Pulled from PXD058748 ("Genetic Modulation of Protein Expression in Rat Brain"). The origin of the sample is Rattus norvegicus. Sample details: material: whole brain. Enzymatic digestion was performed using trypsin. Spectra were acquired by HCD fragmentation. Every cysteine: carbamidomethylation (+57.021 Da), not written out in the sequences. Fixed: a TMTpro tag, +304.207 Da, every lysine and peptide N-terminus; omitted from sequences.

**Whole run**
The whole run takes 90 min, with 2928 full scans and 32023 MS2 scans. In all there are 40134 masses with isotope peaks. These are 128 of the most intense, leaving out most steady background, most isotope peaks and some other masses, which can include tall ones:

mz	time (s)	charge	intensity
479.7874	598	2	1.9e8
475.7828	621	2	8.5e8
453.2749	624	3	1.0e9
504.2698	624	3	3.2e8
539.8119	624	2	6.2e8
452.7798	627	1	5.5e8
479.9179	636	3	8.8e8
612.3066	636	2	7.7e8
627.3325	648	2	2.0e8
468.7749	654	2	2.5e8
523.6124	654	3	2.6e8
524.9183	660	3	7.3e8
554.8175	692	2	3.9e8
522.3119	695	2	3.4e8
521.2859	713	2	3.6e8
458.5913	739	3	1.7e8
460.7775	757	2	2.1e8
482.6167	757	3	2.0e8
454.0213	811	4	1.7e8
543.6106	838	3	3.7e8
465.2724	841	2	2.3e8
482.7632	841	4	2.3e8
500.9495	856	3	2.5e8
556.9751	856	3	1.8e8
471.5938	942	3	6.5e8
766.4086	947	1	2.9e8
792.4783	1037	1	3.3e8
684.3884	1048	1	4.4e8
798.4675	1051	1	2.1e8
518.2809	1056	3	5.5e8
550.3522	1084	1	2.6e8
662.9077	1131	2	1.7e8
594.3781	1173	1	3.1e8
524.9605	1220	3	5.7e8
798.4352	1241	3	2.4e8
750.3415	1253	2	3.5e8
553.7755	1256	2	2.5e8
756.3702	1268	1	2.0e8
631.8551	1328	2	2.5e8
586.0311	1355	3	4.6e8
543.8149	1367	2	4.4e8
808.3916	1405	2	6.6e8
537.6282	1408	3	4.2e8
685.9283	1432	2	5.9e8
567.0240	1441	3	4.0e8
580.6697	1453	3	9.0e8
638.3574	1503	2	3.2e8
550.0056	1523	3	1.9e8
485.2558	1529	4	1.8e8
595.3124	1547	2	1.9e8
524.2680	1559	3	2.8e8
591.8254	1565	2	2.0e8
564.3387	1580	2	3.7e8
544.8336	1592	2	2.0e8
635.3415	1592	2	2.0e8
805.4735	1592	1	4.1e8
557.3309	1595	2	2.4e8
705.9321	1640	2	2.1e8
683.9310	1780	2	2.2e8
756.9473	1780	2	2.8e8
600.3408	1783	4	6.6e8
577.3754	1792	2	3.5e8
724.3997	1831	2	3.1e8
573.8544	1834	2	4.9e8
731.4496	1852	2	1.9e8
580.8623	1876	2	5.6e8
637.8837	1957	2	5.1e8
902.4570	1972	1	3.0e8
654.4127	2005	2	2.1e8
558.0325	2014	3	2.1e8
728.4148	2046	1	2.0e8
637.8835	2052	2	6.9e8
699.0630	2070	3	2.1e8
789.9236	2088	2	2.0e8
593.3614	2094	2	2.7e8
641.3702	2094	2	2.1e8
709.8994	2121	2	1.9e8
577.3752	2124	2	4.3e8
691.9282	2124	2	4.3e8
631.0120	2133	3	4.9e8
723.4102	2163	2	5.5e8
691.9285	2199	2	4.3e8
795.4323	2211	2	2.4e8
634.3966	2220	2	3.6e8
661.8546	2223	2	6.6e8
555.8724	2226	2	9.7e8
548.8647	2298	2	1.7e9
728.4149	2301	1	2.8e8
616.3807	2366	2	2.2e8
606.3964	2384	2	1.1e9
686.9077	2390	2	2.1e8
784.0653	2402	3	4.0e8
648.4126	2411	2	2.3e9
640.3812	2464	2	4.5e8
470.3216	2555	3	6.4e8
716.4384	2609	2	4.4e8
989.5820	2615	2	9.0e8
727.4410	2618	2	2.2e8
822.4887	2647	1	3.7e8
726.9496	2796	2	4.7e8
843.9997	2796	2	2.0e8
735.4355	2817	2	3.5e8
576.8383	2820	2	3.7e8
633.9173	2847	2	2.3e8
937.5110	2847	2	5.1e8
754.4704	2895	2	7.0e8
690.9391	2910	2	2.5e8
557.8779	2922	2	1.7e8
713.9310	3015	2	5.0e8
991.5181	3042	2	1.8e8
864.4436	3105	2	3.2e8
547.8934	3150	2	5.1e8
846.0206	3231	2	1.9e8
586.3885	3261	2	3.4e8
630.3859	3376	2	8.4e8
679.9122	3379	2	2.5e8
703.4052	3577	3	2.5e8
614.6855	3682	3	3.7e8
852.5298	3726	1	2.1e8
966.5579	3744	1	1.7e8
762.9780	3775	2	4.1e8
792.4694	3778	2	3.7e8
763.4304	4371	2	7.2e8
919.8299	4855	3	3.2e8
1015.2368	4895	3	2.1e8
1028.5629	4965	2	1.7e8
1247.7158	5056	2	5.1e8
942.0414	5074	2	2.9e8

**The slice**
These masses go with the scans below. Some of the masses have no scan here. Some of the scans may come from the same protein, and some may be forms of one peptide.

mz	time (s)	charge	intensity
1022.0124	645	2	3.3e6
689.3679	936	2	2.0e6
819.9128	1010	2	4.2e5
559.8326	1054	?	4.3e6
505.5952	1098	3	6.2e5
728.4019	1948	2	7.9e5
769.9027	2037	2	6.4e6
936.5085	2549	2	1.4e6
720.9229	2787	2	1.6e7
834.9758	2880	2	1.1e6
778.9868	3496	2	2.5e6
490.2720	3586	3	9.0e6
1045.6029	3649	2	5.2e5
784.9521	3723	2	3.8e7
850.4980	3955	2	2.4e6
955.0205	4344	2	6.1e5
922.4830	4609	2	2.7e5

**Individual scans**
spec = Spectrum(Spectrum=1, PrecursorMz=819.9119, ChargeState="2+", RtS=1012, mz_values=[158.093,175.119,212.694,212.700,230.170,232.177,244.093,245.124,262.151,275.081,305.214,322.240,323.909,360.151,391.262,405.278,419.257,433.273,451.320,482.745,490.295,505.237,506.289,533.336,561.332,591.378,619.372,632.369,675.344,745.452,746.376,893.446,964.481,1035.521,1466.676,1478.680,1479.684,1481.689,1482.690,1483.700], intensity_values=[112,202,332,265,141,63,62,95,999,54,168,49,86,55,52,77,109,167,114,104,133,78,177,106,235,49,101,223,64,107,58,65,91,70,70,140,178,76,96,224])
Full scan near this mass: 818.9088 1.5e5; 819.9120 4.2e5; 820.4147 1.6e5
Ion assignments: 158.093 = y1-NH3+; 175.119 = y1+; 244.093 = int(QD); 245.124 = y2-NH3+; 262.151 = y2+; 275.081 = int(CN); 305.214 = cleaved tag; 360.151 = y3-NH3+; 391.262 = a1+; 419.257 = b1+; 505.237 = y4+; 506.289 = b2+; 591.378 = a3+; 619.372 = b3+; 675.344 = y6+; 746.376 = y7+; 893.446 = b5+; 964.481 = b6+; 1035.521 = b7+
Peptide: NSICNAAVQDSR, confident
Source protein: Potassium channel subfamily T member 2 (Kcnt2, Q6UVM4)

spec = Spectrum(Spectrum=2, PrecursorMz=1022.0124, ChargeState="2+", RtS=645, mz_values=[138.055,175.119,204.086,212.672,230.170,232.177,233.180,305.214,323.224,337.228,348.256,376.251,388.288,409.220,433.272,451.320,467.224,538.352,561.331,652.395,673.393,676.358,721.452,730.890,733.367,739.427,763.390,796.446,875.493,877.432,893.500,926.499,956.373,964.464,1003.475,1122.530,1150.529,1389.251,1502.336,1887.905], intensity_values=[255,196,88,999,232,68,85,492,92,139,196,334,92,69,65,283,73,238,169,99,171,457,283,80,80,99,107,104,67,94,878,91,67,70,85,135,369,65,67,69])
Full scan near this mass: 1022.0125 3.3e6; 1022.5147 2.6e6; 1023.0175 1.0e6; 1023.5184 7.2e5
Ion assignments: 305.214 = cleaved tag; 348.256 = a1+; 376.251 = b1+; 433.272 = b2+; 451.320 = y1+; 538.352 = y2+; 561.331 = b3+; 652.395 = y3+; 676.358 = b4+; 739.427 = y4+; 763.390 = b5+; 796.446 = y5+; 875.493 = y6-H2O+; 877.432 = b7+; 893.500 = y6+; 964.464 = b8+; 1003.475 = b9-H2O+; 1122.530 = a10+; 1150.529 = b10+
Peptide: AGQDSGGSGEPGSNSK, confident
Source protein: Sphingomyelin phosphodiesterase 3 (Smpd3, O35049)

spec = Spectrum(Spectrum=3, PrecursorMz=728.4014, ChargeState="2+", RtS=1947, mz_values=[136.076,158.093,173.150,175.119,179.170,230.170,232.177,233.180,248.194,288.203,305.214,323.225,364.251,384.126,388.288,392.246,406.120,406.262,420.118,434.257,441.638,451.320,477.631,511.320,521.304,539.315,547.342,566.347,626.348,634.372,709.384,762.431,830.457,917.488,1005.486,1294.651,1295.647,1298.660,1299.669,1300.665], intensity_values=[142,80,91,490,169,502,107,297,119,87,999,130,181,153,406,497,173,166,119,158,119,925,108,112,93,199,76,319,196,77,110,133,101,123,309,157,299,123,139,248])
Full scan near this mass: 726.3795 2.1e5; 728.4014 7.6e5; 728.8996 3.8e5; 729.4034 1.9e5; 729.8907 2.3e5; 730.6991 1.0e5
Ion assignments: 136.076 = imm Y; 305.214 = cleaved tag; 364.251 = a1+; 392.246 = b1+; 451.320 = y1+; 511.320 = a2+; 521.304 = b2-H2O+; 539.315 = b2+; 566.347 = y2+; 626.348 = b3+; 709.384 = b4-H2O+; 830.457 = y4+; 917.488 = y5+; 1005.486 = b6+
Peptide: SFSTYDK, confident
Source protein: Tenascin (Tnc, A0A8I6ARC1)

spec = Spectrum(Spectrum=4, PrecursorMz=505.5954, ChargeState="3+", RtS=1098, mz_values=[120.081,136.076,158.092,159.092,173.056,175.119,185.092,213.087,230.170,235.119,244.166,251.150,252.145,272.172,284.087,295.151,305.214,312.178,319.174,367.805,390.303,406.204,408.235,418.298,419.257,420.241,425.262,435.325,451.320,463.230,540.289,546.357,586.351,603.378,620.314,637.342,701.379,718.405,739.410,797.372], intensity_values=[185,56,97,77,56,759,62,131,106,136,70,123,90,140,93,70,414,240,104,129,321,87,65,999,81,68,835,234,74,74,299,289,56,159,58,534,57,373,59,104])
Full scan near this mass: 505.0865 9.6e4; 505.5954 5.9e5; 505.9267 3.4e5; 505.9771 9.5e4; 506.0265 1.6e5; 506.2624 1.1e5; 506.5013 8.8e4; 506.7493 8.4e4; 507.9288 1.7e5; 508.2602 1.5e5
Ion assignments: 158.092 = y1-NH3+; 173.056 = int(GD); 175.119 = y1+; 185.092 = int(PD-CO); 213.087 = int(PD); 251.150 = int(LH); 295.151 = y2-NH3+; 305.214 = cleaved tag; 312.178 = y2+; 319.174 = y5++; 390.303 = a1+; 408.235 = y3-NH3+; 418.298 = b1+; 425.262 = y3+; 463.230 = int(PDLH); 540.289 = y4+; 546.357 = b2+; 586.351 = b3-NH3+; 603.378 = b3+; 620.314 = y5-NH3+; 637.342 = y5+; 701.379 = b4-NH3+; 718.405 = b4+; 797.372 = y6+
Peptide: LQGDCPDLHR, confident
Source protein: von Willebrand factor (Vwf, F1M957)

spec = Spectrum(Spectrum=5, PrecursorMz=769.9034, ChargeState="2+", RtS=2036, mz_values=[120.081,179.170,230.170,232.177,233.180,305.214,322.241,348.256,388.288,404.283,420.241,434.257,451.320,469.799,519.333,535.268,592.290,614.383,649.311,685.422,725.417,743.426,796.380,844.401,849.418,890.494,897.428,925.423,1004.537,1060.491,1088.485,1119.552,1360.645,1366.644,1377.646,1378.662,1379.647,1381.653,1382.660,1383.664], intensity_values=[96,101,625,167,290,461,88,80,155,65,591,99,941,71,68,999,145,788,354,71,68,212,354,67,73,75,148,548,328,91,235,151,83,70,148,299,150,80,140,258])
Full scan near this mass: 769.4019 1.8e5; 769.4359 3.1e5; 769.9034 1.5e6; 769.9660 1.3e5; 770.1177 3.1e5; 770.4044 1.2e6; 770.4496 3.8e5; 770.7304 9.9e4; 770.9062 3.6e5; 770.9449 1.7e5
Ion assignments: 120.081 = imm F; 305.214 = cleaved tag; 420.241 = b1+; 451.320 = y1+; 535.268 = b2+; 592.290 = b3+; 614.383 = y2+; 649.311 = b4+; 725.417 = y3-H2O+; 743.426 = y3+; 796.380 = b5+; 890.494 = y4+; 897.428 = a6+; 925.423 = b6+; 1004.537 = y6+; 1060.491 = a7+; 1088.485 = b7+
Peptide: DDGGFEYK, confident
Source protein: Coatomer subunit gamma-2 (Copg2, D4ABY2)

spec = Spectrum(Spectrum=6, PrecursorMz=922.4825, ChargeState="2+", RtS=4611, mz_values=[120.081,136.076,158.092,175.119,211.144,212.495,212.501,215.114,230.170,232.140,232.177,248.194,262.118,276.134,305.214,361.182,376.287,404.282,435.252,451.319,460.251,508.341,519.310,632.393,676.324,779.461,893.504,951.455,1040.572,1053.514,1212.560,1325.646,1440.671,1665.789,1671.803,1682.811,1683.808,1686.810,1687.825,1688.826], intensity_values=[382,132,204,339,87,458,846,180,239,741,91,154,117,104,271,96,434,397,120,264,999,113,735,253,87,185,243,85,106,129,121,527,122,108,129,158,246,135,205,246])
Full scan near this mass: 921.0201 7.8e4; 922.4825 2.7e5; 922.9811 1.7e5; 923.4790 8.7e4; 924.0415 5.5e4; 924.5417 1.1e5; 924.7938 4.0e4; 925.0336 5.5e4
Ion assignments: 120.081 = imm F; 158.092 = y1-NH3+; 175.119 = y1+; 215.114 = y2-NH3+; 232.140 = y2+; 262.118 = int(FN); 276.134 = int(FQ); 305.214 = cleaved tag; 361.182 = y3+; 376.287 = a1+; 404.282 = b1+; 460.251 = y4+; 519.310 = b2+; 632.393 = b3+; 676.324 = y6+; 779.461 = b4+; 893.504 = b5+; 951.455 = y8+; 1040.572 = b6+; 1212.560 = y10+; 1325.646 = y11+; 1440.671 = y12+
Peptide: VDLFNFQTDVEGR, confident
Source protein: Similar to F-box and leucine-rich repeat protein 2 (Predicted), isoform CRA_a (Fbxl2, A6I3N0)

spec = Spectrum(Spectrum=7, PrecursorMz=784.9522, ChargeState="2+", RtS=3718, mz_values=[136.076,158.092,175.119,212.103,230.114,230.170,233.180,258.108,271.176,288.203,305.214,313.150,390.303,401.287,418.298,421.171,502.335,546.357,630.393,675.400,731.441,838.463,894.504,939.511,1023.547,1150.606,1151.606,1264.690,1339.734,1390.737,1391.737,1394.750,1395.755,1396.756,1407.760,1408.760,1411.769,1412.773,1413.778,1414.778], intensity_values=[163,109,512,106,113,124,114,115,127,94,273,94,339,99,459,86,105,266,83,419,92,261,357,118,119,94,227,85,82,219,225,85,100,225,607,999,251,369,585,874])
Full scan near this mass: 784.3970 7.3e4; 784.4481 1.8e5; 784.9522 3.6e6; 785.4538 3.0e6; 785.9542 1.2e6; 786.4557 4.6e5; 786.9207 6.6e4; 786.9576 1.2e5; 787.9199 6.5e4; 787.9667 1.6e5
Ion assignments: 136.076 = imm Y; 158.092 = y1-NH3+; 175.119 = y1+; 212.103 = int(TQ-H2O); 230.114 = int(TQ); 258.108 = int(QE); 271.176 = y2-NH3+; 288.203 = y2+; 305.214 = cleaved tag; 390.303 = a1+; 401.287 = y3+; 418.298 = b1+; 421.171 = int(QEY); 502.335 = y4+; 546.357 = b2+; 630.393 = y5+; 675.400 = b3+; 731.441 = y6+; 838.463 = b4+; 894.504 = y7+; 939.511 = b5+; 1023.547 = y8+; 1150.606 = b7-H2O+; 1151.606 = y9+
Peptide: LQEYTQTILR, confident
Source protein: Calretinin (Calb2, P47728)

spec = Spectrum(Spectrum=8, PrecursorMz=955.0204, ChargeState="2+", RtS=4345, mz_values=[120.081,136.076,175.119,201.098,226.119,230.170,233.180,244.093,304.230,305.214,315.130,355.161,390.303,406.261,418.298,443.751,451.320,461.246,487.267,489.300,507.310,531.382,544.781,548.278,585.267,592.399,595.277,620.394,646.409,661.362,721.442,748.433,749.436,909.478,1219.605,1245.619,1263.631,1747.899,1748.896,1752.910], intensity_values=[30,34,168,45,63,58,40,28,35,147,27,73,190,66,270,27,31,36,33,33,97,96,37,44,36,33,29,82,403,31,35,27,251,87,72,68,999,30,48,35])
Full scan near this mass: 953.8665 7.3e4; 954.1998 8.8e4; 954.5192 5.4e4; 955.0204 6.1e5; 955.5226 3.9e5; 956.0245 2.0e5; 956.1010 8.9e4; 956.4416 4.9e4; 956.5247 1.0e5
Ion assignments: 120.081 = imm F; 175.119 = y1+; 226.119 = int(PQ); 305.214 = cleaved tag; 355.161 = int(PQE); 390.303 = a1+; 418.298 = b1+; 461.246 = y4+; 531.382 = b2+; 548.278 = y5+; 646.409 = b3+; 661.362 = y6+; 909.478 = y8+; 1245.619 = y11-H2O+; 1263.631 = y11+
Peptide: LLDPQEFTLSGTQR, confident
Source protein: Tenascin (Tnc, A0A8I6ARC1)

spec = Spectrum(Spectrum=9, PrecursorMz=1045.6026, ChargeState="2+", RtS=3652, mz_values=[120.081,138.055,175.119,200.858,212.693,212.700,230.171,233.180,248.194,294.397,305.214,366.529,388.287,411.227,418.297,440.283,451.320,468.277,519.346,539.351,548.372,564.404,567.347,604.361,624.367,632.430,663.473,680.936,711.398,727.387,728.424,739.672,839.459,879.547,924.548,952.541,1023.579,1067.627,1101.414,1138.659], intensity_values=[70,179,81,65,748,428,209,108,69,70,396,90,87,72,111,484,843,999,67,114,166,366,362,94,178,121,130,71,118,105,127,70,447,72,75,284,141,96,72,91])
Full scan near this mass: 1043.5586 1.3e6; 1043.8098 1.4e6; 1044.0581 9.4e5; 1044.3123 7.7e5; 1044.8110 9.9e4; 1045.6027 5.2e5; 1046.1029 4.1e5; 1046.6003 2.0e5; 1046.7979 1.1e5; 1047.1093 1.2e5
Ion assignments: 305.214 = cleaved tag; 440.283 = a1+; 451.320 = y1+; 468.277 = b1+; 539.351 = a2+; 564.404 = y2+; 567.347 = b2+; 624.367 = b3+; 663.473 = y3+; 711.398 = b4+; 839.459 = b5+; 879.547 = y5+; 924.548 = a6+; 952.541 = b6+; 1023.579 = b7+; 1067.627 = y7+; 1138.659 = y8+
Peptide: YVGSQLASTSEVLK, confident
Source protein: von Willebrand factor (Vwf, F1M957)

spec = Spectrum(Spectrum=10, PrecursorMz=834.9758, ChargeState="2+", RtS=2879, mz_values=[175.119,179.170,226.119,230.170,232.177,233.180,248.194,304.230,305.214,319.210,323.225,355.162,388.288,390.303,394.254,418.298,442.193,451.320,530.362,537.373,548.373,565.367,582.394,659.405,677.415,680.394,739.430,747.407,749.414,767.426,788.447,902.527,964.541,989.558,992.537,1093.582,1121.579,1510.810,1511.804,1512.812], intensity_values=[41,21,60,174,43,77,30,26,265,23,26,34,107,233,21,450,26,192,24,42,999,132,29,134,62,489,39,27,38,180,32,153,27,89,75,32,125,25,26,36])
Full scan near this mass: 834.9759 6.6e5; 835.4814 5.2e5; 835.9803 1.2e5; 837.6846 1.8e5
Ion assignments: 226.119 = int(PQ); 305.214 = cleaved tag; 355.162 = int(PQE); 390.303 = a1+; 418.298 = b1+; 442.193 = int(SPQE); 451.320 = y1+; 530.362 = y2-H2O+; 537.373 = a2+; 548.373 = y2+; 565.367 = b2+; 659.405 = y3-H2O+; 677.415 = y3+; 680.394 = b3+; 739.430 = a4+; 749.414 = b4-H2O+; 767.426 = b4+; 788.447 = y4-NH3+; 902.527 = y5+; 964.541 = a6+; 989.558 = y6+; 992.537 = b6+; 1093.582 = a7+; 1121.579 = b7+
Peptide: LFDSPQEPK, confident
Source protein: DENN domain containing 4C (Dennd4c, A0ABK0L1E9)

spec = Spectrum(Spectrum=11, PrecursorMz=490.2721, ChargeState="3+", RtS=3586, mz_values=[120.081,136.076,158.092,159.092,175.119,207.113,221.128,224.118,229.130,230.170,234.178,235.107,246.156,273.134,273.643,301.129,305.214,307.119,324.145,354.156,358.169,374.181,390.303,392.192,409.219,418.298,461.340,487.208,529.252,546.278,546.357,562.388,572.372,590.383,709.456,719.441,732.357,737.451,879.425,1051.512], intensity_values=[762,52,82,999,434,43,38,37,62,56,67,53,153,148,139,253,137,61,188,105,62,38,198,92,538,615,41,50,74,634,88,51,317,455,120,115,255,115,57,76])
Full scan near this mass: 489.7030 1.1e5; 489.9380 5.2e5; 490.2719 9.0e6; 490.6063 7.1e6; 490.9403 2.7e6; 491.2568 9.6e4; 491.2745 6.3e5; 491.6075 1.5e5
Ion assignments: 120.081 = imm F; 136.076 = imm Y; 158.092 = y1-NH3+; 159.092 = imm W; 175.119 = y1+; 207.113 = int(YA-CO); 229.130 = y2-NH3+; 235.107 = int(YA); 246.156 = y2+; 273.134 = int(HY-CO); 273.643 = y4++; 301.129 = int(HY); 305.214 = cleaved tag; 324.145 = int(WH); 358.169 = y5-NH3++; 390.303 = a1+; 392.192 = y3-NH3+; 409.219 = y3+; 418.298 = b1+; 461.340 = a2+; 487.208 = int(WHY); 529.252 = y4-NH3+; 546.278 = y4+; 562.388 = a3+; 572.372 = b3-H2O+; 590.383 = b3+; 709.456 = a4+; 719.441 = b4-H2O+; 732.357 = y5+; 737.451 = b4+; 879.425 = y6+; 1051.512 = y8+
Peptide: LATFWHYAR, confident
Source protein: ATP synthase F(0) complex subunit g, mitochondrial (Atp5mg, Q6PDU7)

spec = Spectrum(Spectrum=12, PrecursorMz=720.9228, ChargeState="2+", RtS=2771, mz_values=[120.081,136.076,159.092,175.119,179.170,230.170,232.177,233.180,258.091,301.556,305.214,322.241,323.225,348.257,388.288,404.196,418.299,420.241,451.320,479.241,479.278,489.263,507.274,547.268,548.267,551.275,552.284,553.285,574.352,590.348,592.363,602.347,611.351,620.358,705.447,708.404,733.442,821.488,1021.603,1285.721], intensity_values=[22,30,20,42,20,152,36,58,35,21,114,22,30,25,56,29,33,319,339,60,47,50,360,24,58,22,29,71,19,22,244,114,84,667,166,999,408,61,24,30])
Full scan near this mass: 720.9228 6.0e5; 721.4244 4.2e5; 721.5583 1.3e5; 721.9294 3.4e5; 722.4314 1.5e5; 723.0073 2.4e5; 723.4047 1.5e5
Ion assignments: 258.091 = int(PC); 305.214 = cleaved tag; 420.241 = b1+; 451.320 = y1+; 479.278 = a2+; 489.263 = b2-H2O+; 507.274 = b2+; 592.363 = a3+; 602.347 = b3-H2O+; 611.351 = y2+; 620.358 = b3+; 705.447 = a4+; 708.404 = y3+; 733.442 = b4+; 821.488 = y4+; 1021.603 = y6+
Peptide: DSLIPCK, confident
Source protein: MAGUK p55 subfamily member 2 (Mpp2, D3ZAA9)

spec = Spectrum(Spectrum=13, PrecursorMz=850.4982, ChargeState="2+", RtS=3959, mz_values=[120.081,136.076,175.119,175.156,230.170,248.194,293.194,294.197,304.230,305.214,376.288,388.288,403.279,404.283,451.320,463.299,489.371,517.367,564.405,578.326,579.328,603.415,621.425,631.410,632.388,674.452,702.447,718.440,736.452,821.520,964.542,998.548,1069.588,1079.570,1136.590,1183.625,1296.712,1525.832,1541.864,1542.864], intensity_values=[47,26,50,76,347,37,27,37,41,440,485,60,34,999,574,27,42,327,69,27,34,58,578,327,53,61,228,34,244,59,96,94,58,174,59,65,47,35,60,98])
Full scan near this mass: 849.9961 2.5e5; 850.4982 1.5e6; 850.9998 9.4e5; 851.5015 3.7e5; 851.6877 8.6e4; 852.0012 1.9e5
Ion assignments: 120.081 = imm F; 305.214 = cleaved tag; 376.288 = a1+; 404.283 = b1+; 451.320 = y1+; 489.371 = a2+; 517.367 = b2+; 564.405 = y2+; 603.415 = a3+; 621.425 = y3+; 631.410 = b3+; 674.452 = a4+; 702.447 = b4+; 718.440 = y4-H2O+; 736.452 = y4+; 964.542 = b6+; 998.548 = y6+; 1069.588 = y7+; 1079.570 = b7+; 1136.590 = b8+; 1183.625 = y8+; 1296.712 = y9+
Peptide: VINAFDDGLK, confident
Source protein: Hemoglobin subunit beta-2 (P11517) (or a close relative)

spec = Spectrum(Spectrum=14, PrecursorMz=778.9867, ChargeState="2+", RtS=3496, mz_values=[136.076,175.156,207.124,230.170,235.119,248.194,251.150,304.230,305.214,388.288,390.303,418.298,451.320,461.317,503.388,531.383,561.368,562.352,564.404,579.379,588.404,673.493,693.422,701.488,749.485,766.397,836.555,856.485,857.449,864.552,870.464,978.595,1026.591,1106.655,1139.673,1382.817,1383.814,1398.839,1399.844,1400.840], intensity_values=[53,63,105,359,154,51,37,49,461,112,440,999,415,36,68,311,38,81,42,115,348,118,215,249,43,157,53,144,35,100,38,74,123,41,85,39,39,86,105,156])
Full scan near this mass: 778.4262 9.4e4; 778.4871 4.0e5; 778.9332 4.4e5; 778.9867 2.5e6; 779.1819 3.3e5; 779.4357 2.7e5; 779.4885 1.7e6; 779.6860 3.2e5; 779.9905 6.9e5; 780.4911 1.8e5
Ion assignments: 136.076 = imm Y; 305.214 = cleaved tag; 390.303 = a1+; 418.298 = b1+; 451.320 = y1+; 503.388 = a2+; 531.383 = b2+; 561.368 = y2-H2O+; 562.352 = y2-NH3+; 579.379 = y2+; 588.404 = b3+; 673.493 = a4+; 693.422 = y3+; 701.488 = b4+; 836.555 = a5+; 856.485 = y4+; 864.552 = b5+; 978.595 = b6+; 1026.591 = y6+; 1106.655 = b7+; 1139.673 = y7+
Peptide: LIGLYNQK, confident
Source protein: Vesicle amine transport 1-like (Vat1l, M0R3N4)

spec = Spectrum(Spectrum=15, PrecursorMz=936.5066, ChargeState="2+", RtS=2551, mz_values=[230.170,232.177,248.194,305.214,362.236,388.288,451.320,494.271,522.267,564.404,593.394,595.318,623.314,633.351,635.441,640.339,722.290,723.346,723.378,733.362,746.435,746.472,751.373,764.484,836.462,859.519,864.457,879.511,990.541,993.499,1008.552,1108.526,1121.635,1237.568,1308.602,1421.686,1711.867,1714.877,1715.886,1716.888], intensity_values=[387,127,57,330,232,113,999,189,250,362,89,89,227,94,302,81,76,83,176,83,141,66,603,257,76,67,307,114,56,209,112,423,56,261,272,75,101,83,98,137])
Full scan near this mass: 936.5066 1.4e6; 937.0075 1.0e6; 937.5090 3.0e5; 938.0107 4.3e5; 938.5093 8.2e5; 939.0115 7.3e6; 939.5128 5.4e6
Ion assignments: 305.214 = cleaved tag; 362.236 = b1+; 451.320 = y1+; 494.271 = a2+; 522.267 = b2+; 564.404 = y2+; 595.318 = a3+; 623.314 = b3+; 635.441 = y3+; 723.378 = a4+; 733.362 = b4-H2O+; 746.472 = y4-H2O+; 751.373 = b4+; 764.484 = y4+; 836.462 = a5+; 864.457 = b5+; 879.511 = y5+; 990.541 = y6-H2O+; 993.499 = b6+; 1008.552 = y6+; 1108.526 = b7+; 1121.635 = y7+; 1237.568 = b8+; 1308.602 = b9+; 1421.686 = b10+
Peptide: GCTQLEDEALK, confident
Source protein: Similar to F-box and leucine-rich repeat protein 2 (Predicted), isoform CRA_a (Fbxl2, A6I3N0)

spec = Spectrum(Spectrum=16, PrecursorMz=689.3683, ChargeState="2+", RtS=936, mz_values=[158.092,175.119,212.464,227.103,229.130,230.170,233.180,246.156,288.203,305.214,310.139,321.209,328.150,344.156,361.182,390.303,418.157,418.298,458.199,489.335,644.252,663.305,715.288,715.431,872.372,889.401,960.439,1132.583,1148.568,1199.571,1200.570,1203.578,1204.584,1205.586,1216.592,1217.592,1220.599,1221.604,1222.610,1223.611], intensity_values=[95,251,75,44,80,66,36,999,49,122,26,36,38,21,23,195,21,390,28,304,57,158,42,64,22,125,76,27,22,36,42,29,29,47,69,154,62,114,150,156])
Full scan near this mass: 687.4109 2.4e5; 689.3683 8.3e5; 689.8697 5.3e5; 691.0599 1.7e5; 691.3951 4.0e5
Ion assignments: 158.092 = y1-NH3+; 175.119 = y1+; 227.103 = int(PE); 229.130 = y2-NH3+; 246.156 = y2+; 305.214 = cleaved tag; 310.139 = int(PET-H2O); 328.150 = int(PET); 344.156 = y3-NH3+; 361.182 = y3+; 390.303 = a1+; 418.157 = int(TSND); 418.298 = b1+; 458.199 = y4-NH3+; 489.335 = b2+; 644.252 = int(PETSND); 663.305 = y6+; 715.431 = b4+; 872.372 = y8-NH3+; 889.401 = y8+; 960.439 = y9+; 1132.583 = b8+
Peptide: LAPETSNDAR, confident
Source protein: APC membrane recruitment protein 2 (Amer2, A0A0G2JWK6)

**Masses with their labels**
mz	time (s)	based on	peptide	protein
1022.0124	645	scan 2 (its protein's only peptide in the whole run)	AGQDSGGSGEPGSNSK	Smpd3 (rests on one peptide)
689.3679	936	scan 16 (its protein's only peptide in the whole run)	LAPETSNDAR	Amer2 (rests on one peptide)
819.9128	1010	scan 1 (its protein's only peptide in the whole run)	NSICNAAVQDSR	Kcnt2 (rests on one peptide)
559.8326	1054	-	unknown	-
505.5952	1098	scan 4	LQGDCPDLHR	Vwf
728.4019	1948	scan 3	SFSTYDK	Tnc
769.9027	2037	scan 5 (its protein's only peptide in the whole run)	DDGGFEYK	Copg2 (rests on one peptide)
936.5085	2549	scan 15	GCTQLEDEALK	Fbxl2
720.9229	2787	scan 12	DSLIPCK	Mpp2
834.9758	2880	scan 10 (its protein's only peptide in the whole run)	LFDSPQEPK	Dennd4c (rests on one peptide)
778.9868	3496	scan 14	LIGLYNQK	Vat1l
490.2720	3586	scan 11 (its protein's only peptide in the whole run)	LATFWHYAR	Atp5mg (rests on one peptide)
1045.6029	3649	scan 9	YVGSQLASTSEVLK	Vwf
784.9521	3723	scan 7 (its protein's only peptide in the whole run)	LQEYTQTILR	Calb2 (rests on one peptide)
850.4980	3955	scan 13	VINAFDDGLK	Hemoglobin subunit beta-2 (P11517) (or a close relative)
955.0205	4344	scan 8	LLDPQEFTLSGTQR	Tnc
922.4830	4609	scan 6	VDLFNFQTDVEGR	Fbxl2

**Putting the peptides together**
- Scans 3 and 8: 2 peptides of Tenascin (Tnc, A0A8I6ARC1). These scans cover residues 1570-1583 and 2122-2128 of its 2202 residues.
- Scans 4 and 9: 2 peptides of von Willebrand factor (Vwf, F1M957). These scans cover residues 555-564 and 1349-1362 of its 2812 residues.
- Scans 6 and 15: 2 peptides of Similar to F-box and leucine-rich repeat protein 2 (Predicted), isoform CRA_a (Fbxl2, A6I3N0). These scans cover residues 98-110 and 234-244 of its 466 residues.